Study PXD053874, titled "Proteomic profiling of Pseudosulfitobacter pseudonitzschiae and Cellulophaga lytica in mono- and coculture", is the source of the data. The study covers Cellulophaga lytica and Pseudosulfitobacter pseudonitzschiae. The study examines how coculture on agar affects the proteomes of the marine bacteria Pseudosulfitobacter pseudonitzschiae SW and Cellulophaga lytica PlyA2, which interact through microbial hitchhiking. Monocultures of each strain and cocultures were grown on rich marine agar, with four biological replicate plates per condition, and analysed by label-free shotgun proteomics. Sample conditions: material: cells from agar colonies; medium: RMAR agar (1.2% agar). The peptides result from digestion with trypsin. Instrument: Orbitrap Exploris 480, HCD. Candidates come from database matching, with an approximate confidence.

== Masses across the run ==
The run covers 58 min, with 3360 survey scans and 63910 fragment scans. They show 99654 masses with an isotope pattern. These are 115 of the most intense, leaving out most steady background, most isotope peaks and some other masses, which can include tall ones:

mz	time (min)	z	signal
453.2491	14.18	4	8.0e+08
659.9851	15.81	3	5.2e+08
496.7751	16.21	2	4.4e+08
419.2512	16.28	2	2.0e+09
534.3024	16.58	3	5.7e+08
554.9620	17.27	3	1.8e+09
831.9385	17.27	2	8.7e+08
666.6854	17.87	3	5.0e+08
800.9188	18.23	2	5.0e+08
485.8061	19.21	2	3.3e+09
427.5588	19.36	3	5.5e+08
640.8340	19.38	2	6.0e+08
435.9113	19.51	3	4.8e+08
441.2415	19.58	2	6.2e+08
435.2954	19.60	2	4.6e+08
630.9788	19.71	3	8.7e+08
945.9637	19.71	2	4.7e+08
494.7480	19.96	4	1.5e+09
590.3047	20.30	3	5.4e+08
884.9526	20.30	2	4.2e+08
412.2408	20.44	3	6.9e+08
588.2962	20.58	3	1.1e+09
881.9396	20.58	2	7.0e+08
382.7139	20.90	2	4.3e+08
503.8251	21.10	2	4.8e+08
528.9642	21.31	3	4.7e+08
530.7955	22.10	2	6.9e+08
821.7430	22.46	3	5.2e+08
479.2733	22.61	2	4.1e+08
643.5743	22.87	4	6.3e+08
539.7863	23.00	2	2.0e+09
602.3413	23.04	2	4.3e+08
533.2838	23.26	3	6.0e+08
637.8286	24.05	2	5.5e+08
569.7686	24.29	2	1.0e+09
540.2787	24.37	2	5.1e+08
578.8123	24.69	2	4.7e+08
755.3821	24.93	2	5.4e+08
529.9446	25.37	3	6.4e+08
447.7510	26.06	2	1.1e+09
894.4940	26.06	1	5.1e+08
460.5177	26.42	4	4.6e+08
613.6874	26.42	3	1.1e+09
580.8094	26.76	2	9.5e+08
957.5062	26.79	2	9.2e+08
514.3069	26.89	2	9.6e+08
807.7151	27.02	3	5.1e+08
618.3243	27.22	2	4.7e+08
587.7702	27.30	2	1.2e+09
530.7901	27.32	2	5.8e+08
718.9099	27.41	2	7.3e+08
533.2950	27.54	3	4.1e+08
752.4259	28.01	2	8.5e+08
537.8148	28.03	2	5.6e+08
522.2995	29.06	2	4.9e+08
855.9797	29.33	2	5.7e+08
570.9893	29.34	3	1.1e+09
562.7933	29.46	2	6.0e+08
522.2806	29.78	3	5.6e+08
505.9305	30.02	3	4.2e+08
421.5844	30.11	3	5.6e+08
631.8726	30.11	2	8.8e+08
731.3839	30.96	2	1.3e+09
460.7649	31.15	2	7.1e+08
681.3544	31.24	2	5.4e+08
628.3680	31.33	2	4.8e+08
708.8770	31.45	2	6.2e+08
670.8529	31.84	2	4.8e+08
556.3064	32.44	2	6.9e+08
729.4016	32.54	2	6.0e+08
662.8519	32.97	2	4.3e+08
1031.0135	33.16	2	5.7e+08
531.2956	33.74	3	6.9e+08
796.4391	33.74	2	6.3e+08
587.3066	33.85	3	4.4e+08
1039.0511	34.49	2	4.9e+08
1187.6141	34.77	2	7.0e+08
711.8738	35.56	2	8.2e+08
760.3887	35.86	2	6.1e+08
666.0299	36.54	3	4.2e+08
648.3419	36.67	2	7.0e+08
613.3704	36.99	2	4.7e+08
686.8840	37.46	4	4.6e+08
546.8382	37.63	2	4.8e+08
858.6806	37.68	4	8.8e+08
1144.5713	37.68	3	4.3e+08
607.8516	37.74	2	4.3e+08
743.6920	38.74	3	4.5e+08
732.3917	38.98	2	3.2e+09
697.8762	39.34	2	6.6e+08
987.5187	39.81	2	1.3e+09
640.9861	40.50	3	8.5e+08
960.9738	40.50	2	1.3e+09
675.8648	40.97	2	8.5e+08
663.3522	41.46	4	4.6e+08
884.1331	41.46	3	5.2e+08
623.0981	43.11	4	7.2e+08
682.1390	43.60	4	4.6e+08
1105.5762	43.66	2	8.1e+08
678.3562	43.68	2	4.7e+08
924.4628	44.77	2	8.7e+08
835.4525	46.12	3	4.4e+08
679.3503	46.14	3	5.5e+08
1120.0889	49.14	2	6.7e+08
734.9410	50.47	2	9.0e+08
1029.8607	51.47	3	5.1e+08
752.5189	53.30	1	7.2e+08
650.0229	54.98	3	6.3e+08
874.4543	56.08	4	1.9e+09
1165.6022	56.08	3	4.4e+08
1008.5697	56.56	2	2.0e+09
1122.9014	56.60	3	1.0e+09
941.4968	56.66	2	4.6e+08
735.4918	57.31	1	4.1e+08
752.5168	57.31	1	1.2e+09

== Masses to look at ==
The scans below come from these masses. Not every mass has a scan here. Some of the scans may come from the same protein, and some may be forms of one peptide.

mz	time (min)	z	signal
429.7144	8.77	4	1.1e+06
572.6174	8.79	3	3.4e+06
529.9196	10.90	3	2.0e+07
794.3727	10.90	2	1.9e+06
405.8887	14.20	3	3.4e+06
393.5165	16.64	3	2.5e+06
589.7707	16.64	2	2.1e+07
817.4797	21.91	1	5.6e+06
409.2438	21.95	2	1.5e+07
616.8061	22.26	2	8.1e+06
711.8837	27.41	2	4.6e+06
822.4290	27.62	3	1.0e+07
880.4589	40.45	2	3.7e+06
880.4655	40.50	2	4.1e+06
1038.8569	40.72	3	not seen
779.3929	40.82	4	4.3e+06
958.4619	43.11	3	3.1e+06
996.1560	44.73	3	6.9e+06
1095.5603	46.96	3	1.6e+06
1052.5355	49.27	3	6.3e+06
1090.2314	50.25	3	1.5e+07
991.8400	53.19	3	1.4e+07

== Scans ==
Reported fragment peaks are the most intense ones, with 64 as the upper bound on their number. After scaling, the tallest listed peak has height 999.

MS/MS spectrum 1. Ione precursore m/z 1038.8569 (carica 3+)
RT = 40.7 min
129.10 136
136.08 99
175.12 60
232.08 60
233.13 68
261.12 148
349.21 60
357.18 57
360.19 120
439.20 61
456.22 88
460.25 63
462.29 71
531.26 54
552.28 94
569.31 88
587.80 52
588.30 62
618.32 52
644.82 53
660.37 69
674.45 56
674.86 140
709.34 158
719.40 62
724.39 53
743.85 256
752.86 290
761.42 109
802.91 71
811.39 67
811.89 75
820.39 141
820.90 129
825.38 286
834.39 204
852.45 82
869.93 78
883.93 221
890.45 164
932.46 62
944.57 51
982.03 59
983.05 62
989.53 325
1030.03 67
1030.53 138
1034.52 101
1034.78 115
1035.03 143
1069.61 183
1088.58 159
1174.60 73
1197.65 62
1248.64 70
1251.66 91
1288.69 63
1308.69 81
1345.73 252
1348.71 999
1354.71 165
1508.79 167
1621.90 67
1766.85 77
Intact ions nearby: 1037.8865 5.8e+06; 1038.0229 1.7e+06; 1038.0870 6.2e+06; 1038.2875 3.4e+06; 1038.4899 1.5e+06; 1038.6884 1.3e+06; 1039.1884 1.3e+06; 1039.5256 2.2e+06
Interpretation: KLQYFDHEINESYVPYVVETSIGLDR
Probability: 99%
Other contenders: none
Marked peaks:
| m/z | ion |
|---|---|
| 1348.71 | y12 |
| 989.53 | y9 |
| 752.86 | b12^2 |
| 825.38 | b13-H2O^2 |
| 743.85 | b12-H2O^2 |
| 883.93 | b14^2 |
| 834.39 | b13^2 |
| 890.45 | y8 |
| 1088.58 | y10 |
| 709.34 | b11^2 |
| 261.12 | internal PY |
| 674.86 | y12^2 |
| 360.19 | internal YVP |
| 761.42 | y7 |
| 136.08 | Imm-Y |
| 552.28 | internal LQYF |
| 1251.66 | y11 |
| 1766.85 | b14 |
| 1174.60 | b9 |
| 660.37 | y6 |
| 233.13 | internal PY-CO |
| 460.25 | y4 |
| 588.30 | b9^2+i |
| 932.46 | b7 |
| 439.20 | internal QYF |
| 175.12 | y1 |
| 531.26 | b8^2 |
| 644.82 | b10^2 |
| 724.39 | y13^2 |
| 587.80 | b9^2 |

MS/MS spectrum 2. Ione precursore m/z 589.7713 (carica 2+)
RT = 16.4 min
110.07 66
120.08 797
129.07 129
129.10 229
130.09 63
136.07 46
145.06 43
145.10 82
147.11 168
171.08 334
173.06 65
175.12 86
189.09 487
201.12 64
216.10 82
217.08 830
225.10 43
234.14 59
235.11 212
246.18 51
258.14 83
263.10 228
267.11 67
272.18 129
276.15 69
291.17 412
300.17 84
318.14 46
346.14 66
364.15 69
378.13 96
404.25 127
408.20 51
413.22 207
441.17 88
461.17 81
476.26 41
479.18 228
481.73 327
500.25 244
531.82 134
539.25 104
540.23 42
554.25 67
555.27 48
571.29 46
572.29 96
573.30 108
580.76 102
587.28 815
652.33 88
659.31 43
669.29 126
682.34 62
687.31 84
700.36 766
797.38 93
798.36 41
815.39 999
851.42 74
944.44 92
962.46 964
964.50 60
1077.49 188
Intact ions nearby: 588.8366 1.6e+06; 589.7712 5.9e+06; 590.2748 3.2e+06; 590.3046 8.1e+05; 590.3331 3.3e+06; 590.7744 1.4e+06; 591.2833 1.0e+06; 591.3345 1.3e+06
Interpretation: TDFDLSSHEK
Probability: 99%
Other contenders: none
Marked peaks:
| m/z | ion |
|---|---|
| 815.39 | y7 |
| 962.46 | y8 |
| 217.08 | b2 |
| 587.28 | y5 |
| 120.08 | Imm-F |
| 700.36 | y6 |
| 189.09 | a2 |
| 481.73 | y8^2 |
| 500.25 | y4 |
| 129.10 | y1-H2O |
| 263.10 | internal DF |
| 479.18 | b4 |
| 235.11 | internal DF-CO |
| 413.22 | y3 |
| 1077.49 | y9 |
| 147.11 | y1 |
| 539.25 | y9^2 |
| 378.13 | internal DFD |
| 797.38 | y7-H2O |
| 441.17 | internal SSHE |
| 258.14 | y2-H2O |
| 461.17 | b4-H2O |
| 364.15 | b3 |
| 267.11 | internal HE |
| 110.07 | Imm-H |
| 346.14 | b3-H2O |
| 201.12 | internal LS |
| 130.09 | y1-NH3 |
| 408.20 | y7^2 |
| 225.10 | internal SH |
| 798.36 | y7-NH3 |

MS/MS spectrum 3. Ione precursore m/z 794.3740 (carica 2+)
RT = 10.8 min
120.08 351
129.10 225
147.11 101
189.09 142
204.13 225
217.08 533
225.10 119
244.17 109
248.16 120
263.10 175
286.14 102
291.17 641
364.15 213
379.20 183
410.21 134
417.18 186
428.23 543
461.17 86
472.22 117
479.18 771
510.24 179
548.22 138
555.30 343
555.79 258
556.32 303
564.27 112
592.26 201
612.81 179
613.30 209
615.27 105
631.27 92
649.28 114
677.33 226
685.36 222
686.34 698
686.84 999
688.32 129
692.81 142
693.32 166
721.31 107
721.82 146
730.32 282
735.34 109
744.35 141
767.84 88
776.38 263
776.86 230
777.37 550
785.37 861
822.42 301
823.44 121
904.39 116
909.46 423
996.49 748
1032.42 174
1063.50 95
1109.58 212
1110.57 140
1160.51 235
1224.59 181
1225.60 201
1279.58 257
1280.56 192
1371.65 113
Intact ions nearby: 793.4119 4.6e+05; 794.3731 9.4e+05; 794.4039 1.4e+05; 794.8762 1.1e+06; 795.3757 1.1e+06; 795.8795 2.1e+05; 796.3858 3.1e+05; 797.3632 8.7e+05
Against scan 2, this peptide measures about 409.21 Da heavier. Shared peaks include scan 2's b2, b3, b4 and y1. Shifted by that mass: that scan's y3 to 822.42 (y7 here), y4 to 909.46 (y8 here), y5 to 996.49 (y9 here), y6 to 1109.58 (y10 here), y7 to 1224.59 (y11 here).
Interpretation: TDFDLSSHEKHSGK
Probability: 99%
Other contenders: none
Marked peaks:
| m/z | ion |
|---|---|
| 686.84 | y12^2+i |
| 785.37 | prec-H2O^2 |
| 479.18 | b4 |
| 996.49 | y9 |
| 686.34 | y12^2 |
| 291.17 | y3 |
| 428.23 | y4 |
| 217.08 | b2 |
| 909.46 | y8 |
| 120.08 | Imm-F |
| 555.30 | y10^2 |
| 556.32 | y5 |
| 822.42 | y7 |
| 1279.58 | b11-H2O |
| 1160.51 | b10 |
| 677.33 | y12-H2O^2 |
| 129.10 | y1-H2O |
| 204.13 | y2 |
| 685.36 | y6 |
| 364.15 | b3 |
| 1109.58 | y10 |
| 592.26 | b5 |
| 1225.60 | y11+i |
| 1280.56 | b11-NH3 |
| 1224.59 | y11 |
| 612.81 | y11^2 |
| 263.10 | internal DF |
| 1032.42 | b9 |
| 189.09 | a2 |
| 692.81 | b12^2 |
| 410.21 | y4-H2O |
| 225.10 | internal SH |
| 649.28 | b11^2 |
| 1371.65 | y12 |
| 564.27 | a5 |
| 735.34 | y13-NH3^2 |
| 721.31 | b13^2 |
| 147.11 | y1 |
| 461.17 | b4-H2O |

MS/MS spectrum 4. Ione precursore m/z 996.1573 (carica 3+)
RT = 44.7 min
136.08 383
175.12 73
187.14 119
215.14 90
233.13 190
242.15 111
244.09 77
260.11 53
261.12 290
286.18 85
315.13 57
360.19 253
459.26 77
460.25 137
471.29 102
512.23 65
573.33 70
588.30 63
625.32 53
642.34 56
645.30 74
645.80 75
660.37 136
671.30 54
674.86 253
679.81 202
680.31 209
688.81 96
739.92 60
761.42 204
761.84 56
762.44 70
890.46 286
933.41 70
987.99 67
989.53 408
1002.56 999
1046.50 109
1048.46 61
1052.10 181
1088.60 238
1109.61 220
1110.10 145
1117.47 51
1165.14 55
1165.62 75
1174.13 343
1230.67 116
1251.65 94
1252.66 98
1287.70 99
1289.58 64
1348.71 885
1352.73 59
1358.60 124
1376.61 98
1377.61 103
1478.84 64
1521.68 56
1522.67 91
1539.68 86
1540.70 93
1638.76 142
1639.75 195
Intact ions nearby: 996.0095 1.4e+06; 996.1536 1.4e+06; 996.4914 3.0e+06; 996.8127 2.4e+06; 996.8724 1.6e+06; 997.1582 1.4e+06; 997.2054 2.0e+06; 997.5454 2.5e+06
Relative to scan 1, this peptide measures about 128.10 Da lighter. The peaks in common include scan 1's y6, y7, y8, y9, y10, y11, y12 and y12^2. Shifted by that mass, divided by the ion's charge: scan 1's b9 to 1046.50 (b8 here), b11^2 to 645.30 (b10^2 here), b12^2 to 688.81 (b11^2 here), b14 to 1638.76 (b13 here).
Interpretation: LQYFDHEINESYVPYVVETSIGLDR
Probability: 99%
Other contenders: none
Marked peaks:
| m/z | ion |
|---|---|
| 1348.71 | y12 |
| 989.53 | y9 |
| 136.08 | Imm-Y |
| 261.12 | internal PY |
| 890.46 | y8 |
| 360.19 | internal YVP |
| 674.86 | y12^2 |
| 1088.60 | y10 |
| 680.31 | b11-NH3^2 |
| 761.42 | y7 |
| 679.81 | b11-H2O^2 |
| 233.13 | internal PY-CO |
| 1638.76 | b13 |
| 460.25 | y4 |
| 660.37 | y6 |
| 1358.60 | b11-H2O |
| 242.15 | b2 |
| 1046.50 | b8 |
| 1377.61 | b11+i |
| 1376.61 | b11 |
| 1252.66 | y11+i |
| 688.81 | b11^2 |
| 1251.65 | y11 |
| 1540.70 | b12+i |
| 1522.67 | b12-NH3 |
| 1539.68 | b12 |
| 459.26 | internal VPYV |
| 244.09 | internal NE |
| 645.80 | b10^2+i |
| 645.30 | b10^2 |
| 175.12 | y1 |
| 573.33 | y5 |
| 933.41 | b7 |
| 1289.58 | b10 |
| 588.30 | internal PYVVE |
| 1521.68 | b12-H2O |
| 761.84 | b12-NH3^2 |
| 642.34 | y6-H2O |

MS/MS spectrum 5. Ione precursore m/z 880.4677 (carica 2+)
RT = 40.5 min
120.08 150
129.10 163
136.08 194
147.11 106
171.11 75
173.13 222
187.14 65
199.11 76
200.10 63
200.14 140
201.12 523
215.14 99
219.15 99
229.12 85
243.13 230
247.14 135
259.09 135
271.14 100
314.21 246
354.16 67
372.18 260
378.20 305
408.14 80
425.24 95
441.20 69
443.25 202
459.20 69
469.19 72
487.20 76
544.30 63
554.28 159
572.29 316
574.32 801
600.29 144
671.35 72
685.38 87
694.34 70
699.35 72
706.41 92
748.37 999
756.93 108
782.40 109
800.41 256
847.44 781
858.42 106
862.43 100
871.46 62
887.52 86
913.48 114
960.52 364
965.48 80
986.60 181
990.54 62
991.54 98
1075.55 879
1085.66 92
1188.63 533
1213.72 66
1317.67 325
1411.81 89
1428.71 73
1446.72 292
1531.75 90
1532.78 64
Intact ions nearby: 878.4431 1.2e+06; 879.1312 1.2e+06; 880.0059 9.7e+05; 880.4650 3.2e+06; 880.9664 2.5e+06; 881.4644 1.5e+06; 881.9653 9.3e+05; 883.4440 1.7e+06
Interpretation: SLIEELDIVC[+71.0371]PVSGSK
Probability: 90%
Other contenders: none
Marked peaks:
| m/z | ion |
|---|---|
| 748.37 | y7 |
| 1075.55 | y10 |
| 574.32 | y6 |
| 847.44 | y8 |
| 1188.63 | y11 |
| 201.12 | b2 |
| 960.52 | y9 |
| 1317.67 | y12 |
| 572.29 | b5 |
| 378.20 | y4 |
| 1446.72 | y13 |
| 372.18 | internal IEE |
| 800.41 | b7 |
| 314.21 | b3 |
| 243.13 | internal IE |
| 173.13 | a2 |
| 443.25 | b4 |
| 129.10 | y1-H2O |
| 554.28 | b5-H2O |
| 259.09 | internal EE |
| 782.40 | b7-H2O |
| 147.11 | y1 |
| 215.14 | internal IE-CO |
| 425.24 | b4-H2O |
| 685.38 | b6 |
| 229.12 | internal LD |
| 487.20 | internal EELD |
| 1428.71 | y13-H2O |
| 544.30 | a5 |
| 871.46 | prec-H2O^2 |

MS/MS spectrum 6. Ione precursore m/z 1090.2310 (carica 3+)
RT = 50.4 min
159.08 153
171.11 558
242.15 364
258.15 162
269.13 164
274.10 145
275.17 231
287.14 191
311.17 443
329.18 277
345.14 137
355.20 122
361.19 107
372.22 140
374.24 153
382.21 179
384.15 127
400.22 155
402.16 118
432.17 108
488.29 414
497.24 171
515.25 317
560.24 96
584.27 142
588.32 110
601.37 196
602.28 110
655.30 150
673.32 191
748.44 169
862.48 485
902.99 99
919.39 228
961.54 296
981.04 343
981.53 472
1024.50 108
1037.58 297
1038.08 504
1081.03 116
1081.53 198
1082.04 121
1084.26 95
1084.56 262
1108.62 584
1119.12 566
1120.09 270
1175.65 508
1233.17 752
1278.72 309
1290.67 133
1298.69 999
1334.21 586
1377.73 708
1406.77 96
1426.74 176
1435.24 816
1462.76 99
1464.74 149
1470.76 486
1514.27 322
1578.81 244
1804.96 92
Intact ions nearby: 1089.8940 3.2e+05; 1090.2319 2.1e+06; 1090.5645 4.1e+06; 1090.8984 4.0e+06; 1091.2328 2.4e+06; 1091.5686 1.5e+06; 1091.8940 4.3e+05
Interpretation: LGASADSAMDLYLRPETAQGIFVNFLNVQK
Probability: 99%
Other contenders: none
Marked peaks:
| m/z | ion |
|---|---|
| 1298.69 | y22^2 |
| 1435.24 | y25^2 |
| 1233.17 | y21^2 |
| 1377.73 | y24^2 |
| 1334.21 | y23^2 |
| 1108.62 | y9 |
| 1119.12 | y19^2 |
| 171.11 | b2 |
| 1175.65 | y20^2 |
| 1038.08 | y18^2+i |
| 1470.76 | y26^2 |
| 862.48 | y7 |
| 311.17 | b4-H2O |
| 488.29 | y4 |
| 242.15 | b3 |
| 981.04 | y17^2 |
| 1514.27 | y27^2 |
| 515.25 | b6 |
| 1278.72 | y11 |
| 1037.58 | y18^2 |
| 961.54 | y8 |
| 329.18 | b4 |
| 1084.56 | prec-NH3^3 |
| 275.17 | y2 |
| 919.39 | b10 |
| 1081.53 | b21^2+i |
| 601.37 | y5 |
| 287.14 | internal GASA |
| 673.32 | b8 |
| 382.21 | b5-H2O |
| 1426.74 | y25-NH3^2 |
| 497.24 | b6-H2O |
| 748.44 | y6 |
| 258.15 | y2-NH3 |
| 400.22 | b5 |
| 374.24 | y3 |
| 159.08 | internal AS |
| 655.30 | b8-H2O |
| 1464.74 | b14 |
| 274.10 | internal SAD |
| 584.27 | b7-H2O |
| 372.22 | a5 |
| 345.14 | internal ASAD |
| 1081.03 | b21^2 |
| 602.28 | b7 |
| 1024.50 | b20^2 |
| 361.19 | internal FVN |
| 902.99 | y16^2 |
| 1406.77 | y12 |
| 1804.96 | y16 |

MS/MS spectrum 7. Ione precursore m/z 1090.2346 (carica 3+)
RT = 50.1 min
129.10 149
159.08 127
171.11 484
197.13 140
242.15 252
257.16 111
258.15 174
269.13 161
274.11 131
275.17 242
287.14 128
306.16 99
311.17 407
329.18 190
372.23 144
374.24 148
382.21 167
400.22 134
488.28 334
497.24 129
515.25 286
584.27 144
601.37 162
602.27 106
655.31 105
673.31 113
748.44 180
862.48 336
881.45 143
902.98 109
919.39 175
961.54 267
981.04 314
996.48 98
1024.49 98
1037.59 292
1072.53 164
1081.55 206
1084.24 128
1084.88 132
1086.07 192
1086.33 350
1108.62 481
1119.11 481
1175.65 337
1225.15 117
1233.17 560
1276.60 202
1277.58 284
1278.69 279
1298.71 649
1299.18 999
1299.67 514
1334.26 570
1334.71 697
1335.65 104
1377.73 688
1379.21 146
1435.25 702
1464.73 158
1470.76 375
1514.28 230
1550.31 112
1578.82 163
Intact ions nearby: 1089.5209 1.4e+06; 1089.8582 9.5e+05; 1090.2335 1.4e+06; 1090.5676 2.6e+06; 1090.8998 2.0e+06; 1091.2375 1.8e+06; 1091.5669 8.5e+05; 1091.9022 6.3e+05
The same precursor as scan 6 and at about the same time. Shared peaks include scan 6's y19^2, y20^2, y21^2, y22^2, y24^2, y25^2, y26^2 and y27^2.
Interpretation: LGASADSAMDLYLRPETAQGIFVNFLNVQK
Probability: 99%
Other contenders: none
Marked peaks:
| m/z | ion |
|---|---|
| 1435.25 | y25^2 |
| 1377.73 | y24^2 |
| 1298.71 | y22^2 |
| 1233.17 | y21^2 |
| 171.11 | b2 |
| 1119.11 | y19^2 |
| 1108.62 | y9 |
| 311.17 | b4-H2O |
| 1470.76 | y26^2 |
| 1175.65 | y20^2 |
| 862.48 | y7 |
| 488.28 | y4 |
| 981.04 | y17^2 |
| 1037.59 | y18^2 |
| 515.25 | b6 |
| 961.54 | y8 |
| 242.15 | b3 |
| 275.17 | y2 |
| 1514.28 | y27^2 |
| 329.18 | b4 |
| 748.44 | y6 |
| 919.39 | b10 |
| 258.15 | y2-NH3 |
| 382.21 | b5-H2O |
| 1072.53 | b21-NH3^2 |
| 601.37 | y5 |
| 1464.73 | b14 |
| 129.10 | y1-H2O |
| 374.24 | y3 |
| 584.27 | b7-H2O |
| 372.23 | a5 |
| 400.22 | b5 |
| 274.11 | internal SAD |
| 497.24 | b6-H2O |
| 1084.24 | prec-H2O^3 |
| 287.14 | internal GASA |
| 159.08 | internal AS |
| 673.31 | b8 |
| 257.16 | y2-H2O |
| 902.98 | y16^2 |
| 602.27 | b7 |
| 655.31 | b8-H2O |
| 1024.49 | b20^2 |

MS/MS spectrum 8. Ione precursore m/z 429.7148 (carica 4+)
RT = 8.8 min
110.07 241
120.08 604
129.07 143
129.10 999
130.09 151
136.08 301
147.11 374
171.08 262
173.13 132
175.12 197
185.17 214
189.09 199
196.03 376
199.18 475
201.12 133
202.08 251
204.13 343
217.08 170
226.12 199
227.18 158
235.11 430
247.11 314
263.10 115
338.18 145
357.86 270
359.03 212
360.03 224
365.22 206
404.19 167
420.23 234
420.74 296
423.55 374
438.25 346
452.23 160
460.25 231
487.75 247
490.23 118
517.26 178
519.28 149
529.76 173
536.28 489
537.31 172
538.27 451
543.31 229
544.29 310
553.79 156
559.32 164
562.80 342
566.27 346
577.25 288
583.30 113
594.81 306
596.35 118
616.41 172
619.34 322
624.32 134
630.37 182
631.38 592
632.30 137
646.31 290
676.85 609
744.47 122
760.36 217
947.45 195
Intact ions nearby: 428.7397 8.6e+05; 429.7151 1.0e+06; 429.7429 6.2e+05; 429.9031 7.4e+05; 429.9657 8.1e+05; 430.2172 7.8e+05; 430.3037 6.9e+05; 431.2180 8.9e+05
Compared with scan 3, the neutral mass is about 128.10 Da heavier. The peaks in common include that scan's b2 and y1. Moved by the same mass, divided by the ion's charge: scan 3's y10^2 to 619.34 (y11^2 here), y11^2 to 676.85 (y12^2 here).
Interpretation: TDFDLSSHEKHSGKK
Probability: 90%
Other contenders: none
Marked peaks:
| m/z | ion |
|---|---|
| 129.10 | y1-H2O |
| 676.85 | y12^2 |
| 120.08 | Imm-F |
| 147.11 | y1 |
| 562.80 | y10^2 |
| 619.34 | y11^2 |
| 110.07 | Imm-H |
| 189.09 | a2 |
| 217.08 | b2 |
| 553.79 | y10-H2O^2 |
| 130.09 | y1-NH3 |
| 519.28 | y9^2 |

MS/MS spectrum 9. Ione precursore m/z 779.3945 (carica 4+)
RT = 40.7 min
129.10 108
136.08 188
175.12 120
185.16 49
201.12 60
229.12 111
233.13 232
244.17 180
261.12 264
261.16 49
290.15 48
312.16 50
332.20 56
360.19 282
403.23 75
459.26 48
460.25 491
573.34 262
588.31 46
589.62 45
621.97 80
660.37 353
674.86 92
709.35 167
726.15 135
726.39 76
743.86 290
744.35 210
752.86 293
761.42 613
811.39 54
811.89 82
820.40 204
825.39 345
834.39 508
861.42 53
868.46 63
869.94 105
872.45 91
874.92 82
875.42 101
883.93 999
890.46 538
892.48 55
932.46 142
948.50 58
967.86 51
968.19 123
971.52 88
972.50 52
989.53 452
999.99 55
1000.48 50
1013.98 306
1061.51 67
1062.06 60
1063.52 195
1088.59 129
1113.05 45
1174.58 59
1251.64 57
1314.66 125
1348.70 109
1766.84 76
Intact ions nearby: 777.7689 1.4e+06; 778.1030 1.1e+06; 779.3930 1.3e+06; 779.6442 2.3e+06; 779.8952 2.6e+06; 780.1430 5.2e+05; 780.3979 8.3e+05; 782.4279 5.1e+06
Same neutral mass as scan 1, in a different charge state and at about the same time. Recurring here: that scan's y4, y6, y7, y8, y9, y10, y12 and y12^2.
Interpretation: KLQYFDHEINESYVPYVVETSIGLDR
Probability: 99%
Other contenders: none
Marked peaks:
| m/z | ion |
|---|---|
| 883.93 | b14^2 |
| 761.42 | y7 |
| 890.46 | y8 |
| 834.39 | b13^2 |
| 460.25 | y4 |
| 989.53 | y9 |
| 660.37 | y6 |
| 825.39 | b13-H2O^2 |
| 1013.98 | b16^2 |
| 752.86 | b12^2 |
| 743.86 | b12-H2O^2 |
| 360.19 | internal YVP |
| 261.12 | internal PY |
| 573.34 | y5 |
| 233.13 | internal PY-CO |
| 744.35 | b12-NH3^2 |
| 1063.52 | b17^2 |
| 136.08 | Imm-Y |
| 709.35 | b11^2 |
| 932.46 | b7 |
| 1088.59 | y10 |
| 175.12 | y1 |
| 229.12 | internal VE |
| 1348.70 | y12 |
| 875.42 | b14-NH3^2 |
| 674.86 | y12^2 |
| 872.45 | y8-H2O |
| 971.52 | y9-H2O |
| 874.92 | b14-H2O^2 |
| 621.97 | b15^3 |
| 1766.84 | b14 |
| 403.23 | y3 |
| 1061.51 | b8 |
| 201.12 | internal SI |
| 1174.58 | b9 |
| 861.42 | y22^3 |
| 972.50 | y9-NH3 |
| 459.26 | internal VPYV |
| 290.15 | y2 |
| 1113.05 | b18^2 |
| 589.62 | b14^3 |

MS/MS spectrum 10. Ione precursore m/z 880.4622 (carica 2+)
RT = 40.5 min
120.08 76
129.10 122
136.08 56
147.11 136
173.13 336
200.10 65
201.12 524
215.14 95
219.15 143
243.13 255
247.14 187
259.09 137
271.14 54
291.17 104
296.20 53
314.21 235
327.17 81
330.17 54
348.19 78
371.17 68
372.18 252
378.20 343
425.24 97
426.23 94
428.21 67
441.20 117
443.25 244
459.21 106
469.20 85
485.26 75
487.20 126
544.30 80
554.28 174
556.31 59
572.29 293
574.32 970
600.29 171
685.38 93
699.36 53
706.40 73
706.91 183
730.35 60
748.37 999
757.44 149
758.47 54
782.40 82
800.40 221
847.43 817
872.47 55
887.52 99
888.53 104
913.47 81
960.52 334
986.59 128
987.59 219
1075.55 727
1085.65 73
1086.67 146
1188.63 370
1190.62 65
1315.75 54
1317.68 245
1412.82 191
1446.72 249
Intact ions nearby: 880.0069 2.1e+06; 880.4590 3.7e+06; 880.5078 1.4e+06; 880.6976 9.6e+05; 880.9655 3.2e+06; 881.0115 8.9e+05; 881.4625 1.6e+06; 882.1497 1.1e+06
The same precursor as scan 5 and at about the same time. The peaks in common include scan 5's y6, y7, y8, y9, y10, y11, y12 and y13.
Interpretation: SLIEELDIVC[+71.0371]PVSGSK
Probability: 90%
Other contenders: none
Marked peaks:
| m/z | ion |
|---|---|
| 748.37 | y7 |
| 574.32 | y6 |
| 847.43 | y8 |
| 1075.55 | y10 |
| 201.12 | b2 |
| 1188.63 | y11 |
| 378.20 | y4 |
| 173.13 | a2 |
| 960.52 | y9 |
| 572.29 | b5 |
| 243.13 | internal IE |
| 372.18 | internal IEE |
| 1446.72 | y13 |
| 1317.68 | y12 |
| 443.25 | b4 |
| 314.21 | b3 |
| 800.40 | b7 |
| 554.28 | b5-H2O |
| 259.09 | internal EE |
| 147.11 | y1 |
| 487.20 | internal EELD |
| 129.10 | y1-H2O |
| 291.17 | y3 |
| 425.24 | b4-H2O |
| 215.14 | internal IE-CO |
| 685.38 | b6 |
| 782.40 | b7-H2O |
| 544.30 | a5 |
| 485.26 | internal LIEE |
| 371.17 | internal VC[+71.0371]P |
| 428.21 | internal PVSGS |
| 730.35 | y7-H2O |
| 556.31 | y6-H2O |
| 296.20 | b3-H2O |

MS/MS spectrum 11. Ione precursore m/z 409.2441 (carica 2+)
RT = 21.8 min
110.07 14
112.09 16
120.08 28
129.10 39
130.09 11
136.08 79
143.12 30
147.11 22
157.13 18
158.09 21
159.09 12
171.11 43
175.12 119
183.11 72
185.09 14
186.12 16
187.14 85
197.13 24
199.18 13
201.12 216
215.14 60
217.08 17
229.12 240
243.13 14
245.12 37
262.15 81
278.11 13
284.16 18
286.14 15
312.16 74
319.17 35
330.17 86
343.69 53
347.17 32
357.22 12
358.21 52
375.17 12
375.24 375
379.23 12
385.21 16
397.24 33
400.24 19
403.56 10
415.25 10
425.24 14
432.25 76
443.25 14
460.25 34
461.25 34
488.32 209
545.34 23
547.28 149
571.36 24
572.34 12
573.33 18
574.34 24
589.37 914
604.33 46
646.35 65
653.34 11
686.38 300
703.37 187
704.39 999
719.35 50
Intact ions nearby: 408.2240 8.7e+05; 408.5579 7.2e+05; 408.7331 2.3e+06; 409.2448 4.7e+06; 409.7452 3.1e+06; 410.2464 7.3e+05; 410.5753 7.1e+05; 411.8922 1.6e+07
Interpretation: IDTILSR
Probability: 99%
Other contenders: none
Marked peaks:
| m/z | ion |
|---|---|
| 704.39 | y6 |
| 589.37 | y5 |
| 375.24 | y3 |
| 686.38 | y6-H2O |
| 229.12 | b2 |
| 201.12 | a2 |
| 488.32 | y4 |
| 175.12 | y1 |
| 330.17 | b3 |
| 187.14 | internal TI-CO |
| 262.15 | y2 |
| 312.16 | b3-H2O |
| 215.14 | internal TI |
| 343.69 | y6-H2O^2 |
| 358.21 | y3-NH3 |
| 245.12 | y2-NH3 |
| 197.13 | internal TI-H2O |
| 571.36 | y5-H2O |
| 158.09 | y1-NH3 |
| 400.24 | prec-H2O^2 |
| 217.08 | internal DT |
| 112.09 | Imm-R-NH3 |
| 443.25 | b4 |
| 425.24 | b4-H2O |
| 572.34 | y5-NH3 |
| 357.22 | y3-H2O |
| 415.25 | a4 |

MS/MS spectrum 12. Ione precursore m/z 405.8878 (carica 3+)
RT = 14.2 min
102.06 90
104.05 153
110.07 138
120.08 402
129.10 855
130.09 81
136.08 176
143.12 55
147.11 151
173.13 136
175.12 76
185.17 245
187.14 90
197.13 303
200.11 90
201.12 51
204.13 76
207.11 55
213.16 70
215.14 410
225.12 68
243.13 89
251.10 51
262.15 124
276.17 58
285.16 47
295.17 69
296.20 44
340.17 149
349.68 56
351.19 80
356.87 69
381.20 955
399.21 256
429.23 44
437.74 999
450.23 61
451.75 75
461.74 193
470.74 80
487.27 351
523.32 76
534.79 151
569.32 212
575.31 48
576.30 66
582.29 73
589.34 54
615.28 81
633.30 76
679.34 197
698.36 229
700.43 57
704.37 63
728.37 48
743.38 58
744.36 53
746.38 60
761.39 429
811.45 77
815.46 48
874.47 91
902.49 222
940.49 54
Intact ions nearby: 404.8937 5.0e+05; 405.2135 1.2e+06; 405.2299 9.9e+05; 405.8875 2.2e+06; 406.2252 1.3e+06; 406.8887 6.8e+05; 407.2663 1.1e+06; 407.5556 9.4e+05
Interpretation: FKELEGIHSR
Probability: 99%
Other contenders: none
Marked peaks:
| m/z | ion |
|---|---|
| 381.20 | y3-H2O |
| 120.08 | Imm-F |
| 399.21 | y3 |
| 698.36 | y6 |
| 569.32 | y5 |
| 461.74 | y8-H2O^2 |
| 534.79 | y9^2 |
| 110.07 | Imm-H |
| 262.15 | y2 |
| 102.06 | Imm-E |
| 200.11 | y3^2 |
| 470.74 | y8^2 |
| 811.45 | y7 |
| 175.12 | y1 |
| 356.87 | y9^3 |
| 704.37 | b6 |
| 276.17 | b2 |
| 349.68 | y6^2 |
| 940.49 | y8 |
| 285.16 | y5^2 |

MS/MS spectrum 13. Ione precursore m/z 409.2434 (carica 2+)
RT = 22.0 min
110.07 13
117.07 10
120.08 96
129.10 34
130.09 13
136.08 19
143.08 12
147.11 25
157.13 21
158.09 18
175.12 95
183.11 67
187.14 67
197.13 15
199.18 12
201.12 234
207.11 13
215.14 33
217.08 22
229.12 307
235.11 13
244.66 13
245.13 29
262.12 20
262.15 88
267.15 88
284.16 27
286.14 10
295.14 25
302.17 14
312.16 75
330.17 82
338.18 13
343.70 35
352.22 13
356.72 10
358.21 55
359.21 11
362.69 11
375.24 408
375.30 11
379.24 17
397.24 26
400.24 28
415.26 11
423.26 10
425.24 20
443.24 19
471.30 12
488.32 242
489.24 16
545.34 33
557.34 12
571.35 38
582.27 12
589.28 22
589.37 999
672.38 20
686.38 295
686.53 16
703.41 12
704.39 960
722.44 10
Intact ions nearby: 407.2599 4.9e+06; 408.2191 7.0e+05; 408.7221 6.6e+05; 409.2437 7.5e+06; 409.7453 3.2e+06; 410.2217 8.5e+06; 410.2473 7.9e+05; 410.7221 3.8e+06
The same precursor as scan 11 and at about the same time. The peaks in common include that scan's b2, b3, y1, y2, y3, y4, y5 and y6.
Interpretation: IDTILSR
Probability: 99%
Other contenders: none
Marked peaks:
| m/z | ion |
|---|---|
| 589.37 | y5 |
| 704.39 | y6 |
| 375.24 | y3 |
| 229.12 | b2 |
| 686.38 | y6-H2O |
| 488.32 | y4 |
| 201.12 | a2 |
| 175.12 | y1 |
| 262.15 | y2 |
| 330.17 | b3 |
| 312.16 | b3-H2O |
| 187.14 | internal TI-CO |
| 358.21 | y3-NH3 |
| 343.70 | y6-H2O^2 |
| 215.14 | internal TI |
| 245.13 | y2-NH3 |
| 400.24 | prec-H2O^2 |
| 217.08 | internal DT |
| 425.24 | b4-H2O |
| 158.09 | y1-NH3 |
| 197.13 | internal TI-H2O |
| 302.17 | a3 |
| 244.66 | y4^2 |
| 415.26 | internal TILS |

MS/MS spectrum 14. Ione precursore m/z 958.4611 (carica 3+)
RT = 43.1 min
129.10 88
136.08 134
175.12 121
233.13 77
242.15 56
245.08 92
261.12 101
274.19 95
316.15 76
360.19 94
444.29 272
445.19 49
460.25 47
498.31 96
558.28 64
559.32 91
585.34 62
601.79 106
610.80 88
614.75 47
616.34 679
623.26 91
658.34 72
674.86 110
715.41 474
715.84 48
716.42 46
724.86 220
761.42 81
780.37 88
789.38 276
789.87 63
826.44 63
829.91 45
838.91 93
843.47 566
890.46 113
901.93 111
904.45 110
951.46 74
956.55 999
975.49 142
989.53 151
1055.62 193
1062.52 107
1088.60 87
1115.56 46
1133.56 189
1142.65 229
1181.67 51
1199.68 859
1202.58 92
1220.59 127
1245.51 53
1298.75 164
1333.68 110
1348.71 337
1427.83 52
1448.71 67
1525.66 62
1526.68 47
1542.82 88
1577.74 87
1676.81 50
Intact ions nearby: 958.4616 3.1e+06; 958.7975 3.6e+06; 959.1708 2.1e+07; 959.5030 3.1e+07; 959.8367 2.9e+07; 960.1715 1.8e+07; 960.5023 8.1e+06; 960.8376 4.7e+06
Compared with scan 4, this peptide measures about 113.09 Da lighter. Shared peaks include that scan's y1, y4, y7, y8, y9, y10, y12 and y12^2. Moved by the same mass: that scan's b13 to 1525.66 (b12 here).
Interpretation: QYFDHEINESYVPYVVETSIGLDR
Probability: 90%
Other contenders: none
Marked peaks:
| m/z | ion |
|---|---|
| 1348.71 | y12 |
| 989.53 | y9 |
| 136.08 | Imm-Y |
| 175.12 | y1 |
| 890.46 | y8 |
| 674.86 | y12^2 |
| 623.26 | b10-H2O^2 |
| 1088.60 | y10 |
| 761.42 | y7 |
| 1525.66 | b12 |
| 1245.51 | b10-H2O |
| 460.25 | y4 |

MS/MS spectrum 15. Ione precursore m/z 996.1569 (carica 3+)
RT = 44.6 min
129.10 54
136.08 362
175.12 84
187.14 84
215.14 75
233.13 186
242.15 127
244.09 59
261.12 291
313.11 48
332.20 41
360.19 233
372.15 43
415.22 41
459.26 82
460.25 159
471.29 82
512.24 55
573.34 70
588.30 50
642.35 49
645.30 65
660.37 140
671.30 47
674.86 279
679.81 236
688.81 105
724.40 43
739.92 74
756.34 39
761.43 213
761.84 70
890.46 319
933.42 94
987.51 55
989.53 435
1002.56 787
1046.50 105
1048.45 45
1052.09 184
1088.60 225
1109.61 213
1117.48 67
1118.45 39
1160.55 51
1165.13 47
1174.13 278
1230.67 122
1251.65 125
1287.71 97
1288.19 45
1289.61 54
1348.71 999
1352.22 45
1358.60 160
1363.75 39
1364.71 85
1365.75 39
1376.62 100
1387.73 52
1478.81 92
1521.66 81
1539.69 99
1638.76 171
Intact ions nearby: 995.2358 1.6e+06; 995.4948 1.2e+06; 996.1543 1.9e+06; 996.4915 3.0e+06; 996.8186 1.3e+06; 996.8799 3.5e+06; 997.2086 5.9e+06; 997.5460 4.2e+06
The same precursor as scan 4 and at about the same time. Recurring here: that scan's y6, y7, y8, y9, y10, y11, y12 and y12^2.
Interpretation: LQYFDHEINESYVPYVVETSIGLDR
Probability: 99%
Other contenders: none
Marked peaks:
| m/z | ion |
|---|---|
| 1348.71 | y12 |
| 989.53 | y9 |
| 136.08 | Imm-Y |
| 890.46 | y8 |
| 261.12 | internal PY |
| 674.86 | y12^2 |
| 679.81 | b11-H2O^2 |
| 360.19 | internal YVP |
| 1088.60 | y10 |
| 761.43 | y7 |
| 233.13 | internal PY-CO |
| 1638.76 | b13 |
| 1358.60 | b11-H2O |
| 460.25 | y4 |
| 660.37 | y6 |
| 242.15 | b2 |
| 1251.65 | y11 |
| 688.81 | b11^2 |
| 1046.50 | b8 |
| 1376.62 | b11 |
| 1539.69 | b12 |
| 933.42 | b7 |
| 175.12 | y1 |
| 459.26 | internal VPYV |
| 1521.66 | b12-H2O |
| 573.34 | y5 |
| 761.84 | b12-NH3^2 |
| 645.30 | b10^2 |
| 244.09 | internal NE |
| 1160.55 | b9 |
| 588.30 | internal PYVVE |
| 642.35 | y6-H2O |
| 724.40 | y13^2 |

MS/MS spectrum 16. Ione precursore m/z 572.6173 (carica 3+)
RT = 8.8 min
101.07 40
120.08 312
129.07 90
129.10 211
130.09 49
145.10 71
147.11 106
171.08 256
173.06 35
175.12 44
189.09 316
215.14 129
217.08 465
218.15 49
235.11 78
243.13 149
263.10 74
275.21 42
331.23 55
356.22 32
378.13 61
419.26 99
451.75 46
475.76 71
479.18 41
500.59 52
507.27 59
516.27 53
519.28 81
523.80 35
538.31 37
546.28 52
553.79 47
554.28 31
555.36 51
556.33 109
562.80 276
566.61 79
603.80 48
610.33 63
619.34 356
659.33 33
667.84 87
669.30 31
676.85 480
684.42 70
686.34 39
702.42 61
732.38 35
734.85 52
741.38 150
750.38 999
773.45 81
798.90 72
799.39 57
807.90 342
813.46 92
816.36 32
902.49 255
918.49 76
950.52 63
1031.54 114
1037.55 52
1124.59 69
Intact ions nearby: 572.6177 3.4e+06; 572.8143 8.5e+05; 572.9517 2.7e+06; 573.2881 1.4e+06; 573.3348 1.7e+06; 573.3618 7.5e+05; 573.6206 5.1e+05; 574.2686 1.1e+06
Same neutral mass as scan 8, in a different charge state and at about the same time. Recurring here: that scan's b2, y1, y9^2, y10^2, y11^2 and y12^2.
Interpretation: TDFDLSSHEKHSGKK
Probability: 99%
Other contenders: none
Marked peaks:
| m/z | ion |
|---|---|
| 750.38 | y13^2 |
| 676.85 | y12^2 |
| 217.08 | b2 |
| 619.34 | y11^2 |
| 807.90 | y14^2 |
| 189.09 | a2 |
| 120.08 | Imm-F |
| 562.80 | y10^2 |
| 129.10 | y1-H2O |
| 741.38 | y13-H2O^2 |
| 556.33 | y5 |
| 147.11 | y1 |
| 419.26 | y4 |
| 813.46 | y7 |
| 667.84 | y12-H2O^2 |
| 519.28 | y9^2 |
| 566.61 | prec-H2O^3 |
| 235.11 | internal DF-CO |
| 263.10 | internal DF |
| 798.90 | y14-H2O^2 |
| 475.76 | y8^2 |
| 684.42 | y6 |
| 1124.59 | y10 |
| 610.33 | y11-H2O^2 |
| 950.52 | y8 |
| 378.13 | internal DFD |
| 799.39 | y14-NH3^2 |
| 1037.55 | y9 |
| 500.59 | y13^3 |
| 130.09 | y1-NH3 |
| 553.79 | y10-H2O^2 |
| 275.21 | y2 |
| 479.18 | b4 |
| 538.31 | y5-H2O |
| 554.28 | y10-NH3^2 |
Apparently also in the isolation window: IEEANEALKK (2+, m/z 572.81): b2 243.13, y6 702.42, y7 773.45, y8 902.49, y9 1031.54

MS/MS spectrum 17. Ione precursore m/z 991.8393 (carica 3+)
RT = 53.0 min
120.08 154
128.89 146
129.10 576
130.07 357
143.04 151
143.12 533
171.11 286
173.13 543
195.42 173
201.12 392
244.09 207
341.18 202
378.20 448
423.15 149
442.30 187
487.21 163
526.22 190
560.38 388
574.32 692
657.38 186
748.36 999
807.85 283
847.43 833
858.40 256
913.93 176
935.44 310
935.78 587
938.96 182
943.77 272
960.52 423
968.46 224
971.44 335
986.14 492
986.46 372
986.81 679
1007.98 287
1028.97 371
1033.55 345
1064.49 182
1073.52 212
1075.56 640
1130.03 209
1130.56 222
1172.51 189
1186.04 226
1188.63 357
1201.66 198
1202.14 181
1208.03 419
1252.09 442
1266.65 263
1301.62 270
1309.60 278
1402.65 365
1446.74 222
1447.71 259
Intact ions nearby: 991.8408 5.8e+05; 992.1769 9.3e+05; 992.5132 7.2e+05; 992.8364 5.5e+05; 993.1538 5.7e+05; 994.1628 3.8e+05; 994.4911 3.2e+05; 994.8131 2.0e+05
Compared with scan 5, the neutral mass is about 1213.58 Da heavier. The peaks in common include scan 5's y4, y6, y7, y8, y9, y10, y11 and y13.
Interpretation: SLENEDLADVKSLIEELDIVC[+71.0371]PVSGSK
Probability: 90%
Other contenders: none
Marked peaks:
| m/z | ion |
|---|---|
| 748.36 | y7 |
| 847.43 | y8 |
| 574.32 | y6 |
| 1075.56 | y10 |
| 129.10 | y1-H2O |
| 173.13 | a2 |
| 378.20 | y4 |
| 960.52 | y9 |
| 201.12 | b2 |
| 1188.63 | y11 |
| 1301.62 | b12 |
| 1446.74 | y13 |
| 341.18 | internal PVSG |
| 442.30 | internal KSLI |
| 487.21 | internal EELD |

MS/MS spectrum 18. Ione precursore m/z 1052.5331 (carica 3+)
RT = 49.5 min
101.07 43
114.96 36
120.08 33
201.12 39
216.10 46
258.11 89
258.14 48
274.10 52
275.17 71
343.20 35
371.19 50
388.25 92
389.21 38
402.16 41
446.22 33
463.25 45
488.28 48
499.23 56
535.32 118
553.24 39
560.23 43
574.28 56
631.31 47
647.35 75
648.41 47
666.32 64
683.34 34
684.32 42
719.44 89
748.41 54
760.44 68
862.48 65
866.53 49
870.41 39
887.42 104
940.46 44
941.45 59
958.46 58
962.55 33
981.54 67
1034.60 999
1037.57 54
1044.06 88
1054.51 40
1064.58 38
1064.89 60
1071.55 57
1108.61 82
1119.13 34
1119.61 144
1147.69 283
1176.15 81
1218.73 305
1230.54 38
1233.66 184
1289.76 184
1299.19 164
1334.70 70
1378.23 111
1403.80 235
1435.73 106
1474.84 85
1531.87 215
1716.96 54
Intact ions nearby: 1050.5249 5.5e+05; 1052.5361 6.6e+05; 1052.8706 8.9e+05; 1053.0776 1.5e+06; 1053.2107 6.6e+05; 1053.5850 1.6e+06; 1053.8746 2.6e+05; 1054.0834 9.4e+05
Compared with scan 6, the neutral mass is about 113.09 Da lighter. Recurring here: that scan's y2, y4, y7, y9 and y18^2. Moved by the same mass: scan 6's b6 to 402.16 (b5 here), b8 to 560.23 (b7 here).
Interpretation: GASADSAMDLYLRPETAQGIFVNFLNVQK
Probability: 90%
Other contenders: none
Marked peaks:
| m/z | ion |
|---|---|
| 1108.61 | y9 |
| 275.17 | y2 |
| 862.48 | y7 |
| 1037.57 | y18^2 |
| 258.14 | y2-NH3 |
| 488.28 | y4 |
| 216.10 | b3 |
| 560.23 | b7 |
| 101.07 | a2 |
| 402.16 | b5 |
| 120.08 | Imm-F |

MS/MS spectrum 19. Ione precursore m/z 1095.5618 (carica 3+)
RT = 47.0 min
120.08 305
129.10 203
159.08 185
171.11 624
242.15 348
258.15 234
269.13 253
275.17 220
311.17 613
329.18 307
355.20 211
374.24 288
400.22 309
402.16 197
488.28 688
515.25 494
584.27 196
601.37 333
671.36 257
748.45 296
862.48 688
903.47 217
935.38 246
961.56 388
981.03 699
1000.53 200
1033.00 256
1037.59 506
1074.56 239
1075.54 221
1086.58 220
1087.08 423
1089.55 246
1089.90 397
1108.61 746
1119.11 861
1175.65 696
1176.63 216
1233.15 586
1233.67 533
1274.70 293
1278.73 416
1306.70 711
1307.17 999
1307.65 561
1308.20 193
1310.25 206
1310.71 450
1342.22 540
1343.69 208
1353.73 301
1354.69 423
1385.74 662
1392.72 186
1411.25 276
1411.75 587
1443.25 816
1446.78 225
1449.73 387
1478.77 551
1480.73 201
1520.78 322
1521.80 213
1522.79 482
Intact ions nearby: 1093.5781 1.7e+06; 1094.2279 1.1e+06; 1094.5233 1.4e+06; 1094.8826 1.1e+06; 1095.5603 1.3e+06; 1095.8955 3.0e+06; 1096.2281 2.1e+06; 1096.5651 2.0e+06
Compared with scan 7, the neutral mass is about 15.98 Da heavier. The peaks in common include scan 7's y7, y8, y9, y17^2, y18^2, y19^2, y20^2 and y21^2. Shifted by that mass, divided by the ion's charge: scan 7's b10 to 935.38, b14 to 1480.73, y22^2 to 1306.70, y24^2 to 1385.74, y25^2 to 1443.25.
Interpretation: LGASADSAM(ox)DLYLRPETAQGIFVNFLNVQK
Probability: 99%
Other contenders: none
Marked peaks:
| m/z | ion |
|---|---|
| 1119.11 | y19^2 |
| 1443.25 | y25^2 |
| 1108.61 | y9 |
| 1306.70 | y22^2 |
| 981.03 | y17^2 |
| 1175.65 | y20^2 |
| 488.28 | y4 |
| 862.48 | y7 |
| 1385.74 | y24^2 |
| 171.11 | b2 |
| 311.17 | b4-H2O |
| 1233.15 | y21^2 |
| 1478.77 | y26^2 |
| 1342.22 | y23^2 |
| 1037.59 | y18^2 |
| 515.25 | b6 |
| 1278.73 | y11 |
| 1089.90 | prec-NH3^3 |
| 961.56 | y8 |
| 242.15 | b3 |
| 601.37 | y5 |
| 400.22 | b5 |
| 329.18 | b4 |
| 120.08 | Imm-F |
| 1353.73 | y24-CH4SO^2 |
| 748.45 | y6 |
| 1274.70 | y22-CH4SO^2 |
| 374.24 | y3 |
| 1089.55 | prec-H2O^3 |
| 935.38 | b10 |
| 258.15 | y2-NH3 |
| 275.17 | y2 |
| 129.10 | y1-H2O |
| 1480.73 | b14 |
| 584.27 | b7-H2O |
| 159.08 | internal AS |

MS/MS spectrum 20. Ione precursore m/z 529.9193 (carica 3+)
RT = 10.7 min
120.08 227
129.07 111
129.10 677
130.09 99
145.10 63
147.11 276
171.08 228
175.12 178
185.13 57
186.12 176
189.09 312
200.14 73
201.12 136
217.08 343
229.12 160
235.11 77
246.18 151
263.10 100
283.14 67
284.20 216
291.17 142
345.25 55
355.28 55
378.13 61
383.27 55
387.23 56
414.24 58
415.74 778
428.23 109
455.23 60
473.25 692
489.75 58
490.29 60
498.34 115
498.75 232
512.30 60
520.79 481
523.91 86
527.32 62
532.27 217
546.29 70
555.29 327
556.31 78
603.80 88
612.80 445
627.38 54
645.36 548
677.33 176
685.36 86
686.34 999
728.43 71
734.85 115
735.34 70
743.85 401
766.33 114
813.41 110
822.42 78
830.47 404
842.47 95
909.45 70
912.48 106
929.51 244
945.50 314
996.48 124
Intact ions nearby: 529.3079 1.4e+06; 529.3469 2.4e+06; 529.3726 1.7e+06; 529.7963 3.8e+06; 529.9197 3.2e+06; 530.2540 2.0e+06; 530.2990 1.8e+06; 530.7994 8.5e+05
Same neutral mass as scan 3, at another charge and at about the same time. The peaks in common include that scan's y4, y6, y7, y8, y9, y10^2, y11^2 and y12^2.
Interpretation: TDFDLSSHEKHSGK
Probability: 99%
Other contenders: none
Marked peaks:
| m/z | ion |
|---|---|
| 686.34 | y12^2 |
| 129.10 | y1-H2O |
| 612.80 | y11^2 |
| 743.85 | y13^2 |
| 217.08 | b2 |
| 555.29 | y10^2 |
| 189.09 | a2 |
| 147.11 | y1 |
| 498.75 | y9^2 |
| 120.08 | Imm-F |
| 677.33 | y12-H2O^2 |
| 186.12 | y2-H2O |
| 291.17 | y3 |
| 201.12 | internal LS |
| 996.48 | y9 |
| 734.85 | y13-H2O^2 |
| 766.33 | b7 |
| 428.23 | y4 |
| 263.10 | internal DF |
| 130.09 | y1-NH3 |
| 603.80 | y11-H2O^2 |
| 685.36 | y6 |
| 523.91 | prec-H2O^3 |
| 822.42 | y7 |
| 235.11 | internal DF-CO |
| 546.29 | y10-H2O^2 |
| 909.45 | y8 |
| 735.34 | y13-NH3^2 |
| 455.23 | y8^2 |
Apparently also in the isolation window: IDGKLDGNVK (2+, m/z 529.80): b2 229.12, y2 246.18, y5 532.27, y6 645.36, b8 813.41, y8 830.47, b9 912.48, y9 945.50

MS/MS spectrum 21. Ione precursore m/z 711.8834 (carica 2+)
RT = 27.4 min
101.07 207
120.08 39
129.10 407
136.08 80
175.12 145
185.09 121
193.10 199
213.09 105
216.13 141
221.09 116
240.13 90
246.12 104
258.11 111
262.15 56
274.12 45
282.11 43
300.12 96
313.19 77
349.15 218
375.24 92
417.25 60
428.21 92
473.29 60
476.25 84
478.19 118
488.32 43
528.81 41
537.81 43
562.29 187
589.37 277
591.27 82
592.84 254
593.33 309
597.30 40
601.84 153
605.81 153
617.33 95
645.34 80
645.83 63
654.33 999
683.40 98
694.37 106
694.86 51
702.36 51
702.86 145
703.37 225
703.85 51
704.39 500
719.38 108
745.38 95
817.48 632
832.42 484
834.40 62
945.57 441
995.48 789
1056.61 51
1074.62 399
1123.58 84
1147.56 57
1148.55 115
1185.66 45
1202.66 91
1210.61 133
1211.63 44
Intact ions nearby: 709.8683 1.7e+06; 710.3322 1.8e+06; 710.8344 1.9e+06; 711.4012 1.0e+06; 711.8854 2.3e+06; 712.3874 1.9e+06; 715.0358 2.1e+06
Relative to scan 11, this peptide measures about 605.28 Da heavier. The peaks in common include that scan's y1, y2, y3, y4, y5 and y6. Shifted by that mass: that scan's b2 to 834.40 (b7 here).
Interpretation: GYQEKIDTILSR
Probability: 99%
Other contenders: none
Marked peaks:
| m/z | ion |
|---|---|
| 817.48 | y7 |
| 704.39 | y6 |
| 945.57 | y8 |
| 1074.62 | y9 |
| 593.33 | y10-NH3^2 |
| 589.37 | y5 |
| 592.84 | y10-H2O^2 |
| 703.37 | prec-NH3^2 |
| 349.15 | b3 |
| 101.07 | Imm-Q |
| 193.10 | a2 |
| 601.84 | y10^2 |
| 175.12 | y1 |
| 478.19 | b4 |
| 221.09 | b2 |
| 258.11 | internal QE |
| 719.38 | b6 |
| 375.24 | y3 |
| 1202.66 | y10 |
| 136.08 | Imm-Y |
| 834.40 | b7 |
| 473.29 | y8^2 |
| 262.15 | y2 |
| 1056.61 | y9-H2O |
| 1185.66 | y10-NH3 |
| 537.81 | y9^2 |
| 488.32 | y4 |
| 528.81 | y9-H2O^2 |

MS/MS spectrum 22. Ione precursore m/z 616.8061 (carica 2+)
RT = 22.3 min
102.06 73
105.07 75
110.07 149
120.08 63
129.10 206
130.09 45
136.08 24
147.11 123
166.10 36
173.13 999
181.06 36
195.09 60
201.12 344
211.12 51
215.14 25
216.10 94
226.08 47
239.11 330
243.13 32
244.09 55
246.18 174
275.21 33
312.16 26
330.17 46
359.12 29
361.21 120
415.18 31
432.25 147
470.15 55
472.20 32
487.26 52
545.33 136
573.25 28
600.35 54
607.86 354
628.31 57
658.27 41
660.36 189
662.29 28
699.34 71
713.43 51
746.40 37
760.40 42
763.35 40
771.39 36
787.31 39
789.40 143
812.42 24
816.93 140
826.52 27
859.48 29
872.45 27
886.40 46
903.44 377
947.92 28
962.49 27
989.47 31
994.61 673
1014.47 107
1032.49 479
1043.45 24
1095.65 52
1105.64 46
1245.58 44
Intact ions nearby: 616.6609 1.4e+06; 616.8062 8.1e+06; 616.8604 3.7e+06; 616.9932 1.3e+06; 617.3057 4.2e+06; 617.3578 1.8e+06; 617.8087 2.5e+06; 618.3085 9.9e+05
Interpretation: SLENEDLADVK
Probability: 99%
Other contenders: none
Marked peaks:
| m/z | ion |
|---|---|
| 173.13 | a2 |
| 1032.49 | y9 |
| 903.44 | y8 |
| 201.12 | b2 |
| 129.10 | y1-H2O |
| 660.36 | y6 |
| 246.18 | y2 |
| 432.25 | y4 |
| 789.40 | y7 |
| 545.33 | y5 |
| 147.11 | y1 |
| 361.21 | y3 |
| 1014.47 | y9-H2O |
| 216.10 | internal EN-CO |
| 102.06 | Imm-E |
| 244.09 | internal EN |
| 226.08 | internal EN-H2O |
| 330.17 | b3 |
| 130.09 | y1-NH3 |
| 771.39 | y7-H2O |
| 472.20 | internal NEDL |
| 243.13 | internal LE |
| 359.12 | internal NED |
| 573.25 | b5 |
| 312.16 | b3-H2O |
| 215.14 | internal LE-CO |
Apparently also in the isolation window: HTPAILIGTPGR (2+, m/z 616.86): b2 239.11, y5 487.26, y6 600.35, y7 713.43, y10 994.61, y11 1095.65

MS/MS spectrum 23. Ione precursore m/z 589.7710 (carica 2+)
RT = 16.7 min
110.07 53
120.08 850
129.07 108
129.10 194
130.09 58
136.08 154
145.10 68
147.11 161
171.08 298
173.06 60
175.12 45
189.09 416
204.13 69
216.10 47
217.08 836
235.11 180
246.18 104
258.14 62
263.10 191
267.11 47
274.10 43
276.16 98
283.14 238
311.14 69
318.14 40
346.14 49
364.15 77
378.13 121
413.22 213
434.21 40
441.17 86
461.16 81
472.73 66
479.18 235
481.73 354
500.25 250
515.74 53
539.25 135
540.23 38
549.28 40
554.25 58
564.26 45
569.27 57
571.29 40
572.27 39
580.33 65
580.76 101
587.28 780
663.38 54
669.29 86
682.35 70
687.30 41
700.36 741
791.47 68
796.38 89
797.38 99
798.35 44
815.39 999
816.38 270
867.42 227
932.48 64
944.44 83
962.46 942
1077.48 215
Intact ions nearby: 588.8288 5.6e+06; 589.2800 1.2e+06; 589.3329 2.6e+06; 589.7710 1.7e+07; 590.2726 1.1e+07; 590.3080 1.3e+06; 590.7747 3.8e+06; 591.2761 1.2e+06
The same precursor as scan 2 and at about the same time. Recurring here: that scan's y4, y5, y6, y7, y8, y8^2, y9 and y9^2.
Interpretation: TDFDLSSHEK
Probability: 99%
Other contenders: none
Marked peaks:
| m/z | ion |
|---|---|
| 815.39 | y7 |
| 962.46 | y8 |
| 120.08 | Imm-F |
| 217.08 | b2 |
| 587.28 | y5 |
| 700.36 | y6 |
| 189.09 | a2 |
| 481.73 | y8^2 |
| 500.25 | y4 |
| 479.18 | b4 |
| 1077.48 | y9 |
| 413.22 | y3 |
| 129.10 | y1-H2O |
| 263.10 | internal DF |
| 235.11 | internal DF-CO |
| 147.11 | y1 |
| 539.25 | y9^2 |
| 378.13 | internal DFD |
| 580.76 | prec-H2O^2 |
| 797.38 | y7-H2O |
| 276.16 | y2 |
| 441.17 | internal SSHE |
| 944.44 | y8-H2O |
| 461.16 | b4-H2O |
| 364.15 | b3 |
| 682.35 | y6-H2O |
| 472.73 | y8-H2O^2 |
| 258.14 | y2-H2O |
| 130.09 | y1-NH3 |
| 569.27 | y5-H2O |
| 110.07 | Imm-H |
| 346.14 | b3-H2O |
| 267.11 | internal HE |

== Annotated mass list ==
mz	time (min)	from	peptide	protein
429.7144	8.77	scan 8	TDFDLSSHEKHSGKK	glyQS
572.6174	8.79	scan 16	TDFDLSSHEKHSGKK	glyQS
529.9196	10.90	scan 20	TDFDLSSHEKHSGK	glyQS
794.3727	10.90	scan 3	TDFDLSSHEKHSGK	glyQS
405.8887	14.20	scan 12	FKELEGIHSR	glyQS
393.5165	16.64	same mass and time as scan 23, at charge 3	TDFDLSSHEK	glyQS
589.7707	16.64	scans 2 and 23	TDFDLSSHEK	glyQS
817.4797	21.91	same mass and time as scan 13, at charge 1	IDTILSR	glyQS
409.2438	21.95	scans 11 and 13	IDTILSR	glyQS
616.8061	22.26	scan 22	SLENEDLADVK	glyQS
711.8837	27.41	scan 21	GYQEKIDTILSR	glyQS
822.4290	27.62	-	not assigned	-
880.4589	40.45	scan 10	SLIEELDIVC[+71.0371]PVSGSK	glyQS
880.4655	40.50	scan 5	SLIEELDIVC[+71.0371]PVSGSK	glyQS
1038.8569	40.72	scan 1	KLQYFDHEINESYVPYVVETSIGLDR	glyQS
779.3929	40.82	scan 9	KLQYFDHEINESYVPYVVETSIGLDR	glyQS
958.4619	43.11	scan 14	QYFDHEINESYVPYVVETSIGLDR	glyQS
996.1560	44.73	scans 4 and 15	LQYFDHEINESYVPYVVETSIGLDR	glyQS
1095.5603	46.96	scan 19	LGASADSAM(ox)DLYLRPETAQGIFVNFLNVQK	glyQS
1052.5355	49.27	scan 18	GASADSAMDLYLRPETAQGIFVNFLNVQK	glyQS
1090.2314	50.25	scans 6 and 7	LGASADSAMDLYLRPETAQGIFVNFLNVQK	glyQS
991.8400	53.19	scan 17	SLENEDLADVKSLIEELDIVC[+71.0371]PVSGSK	glyQS

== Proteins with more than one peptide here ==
- Scans 1, 2, 3, 4, 5, 6, 7, 8, 9, 10, 11, 12, 13, 14, 15, 16, 17, 18, 19, 20, 21, 22 and 23: 14 peptides of Glycine--tRNA ligase (glyQS, F0RFH7). These scans cover residues 146-157, 161-187, 203-232 and 330-379 of its 513 residues.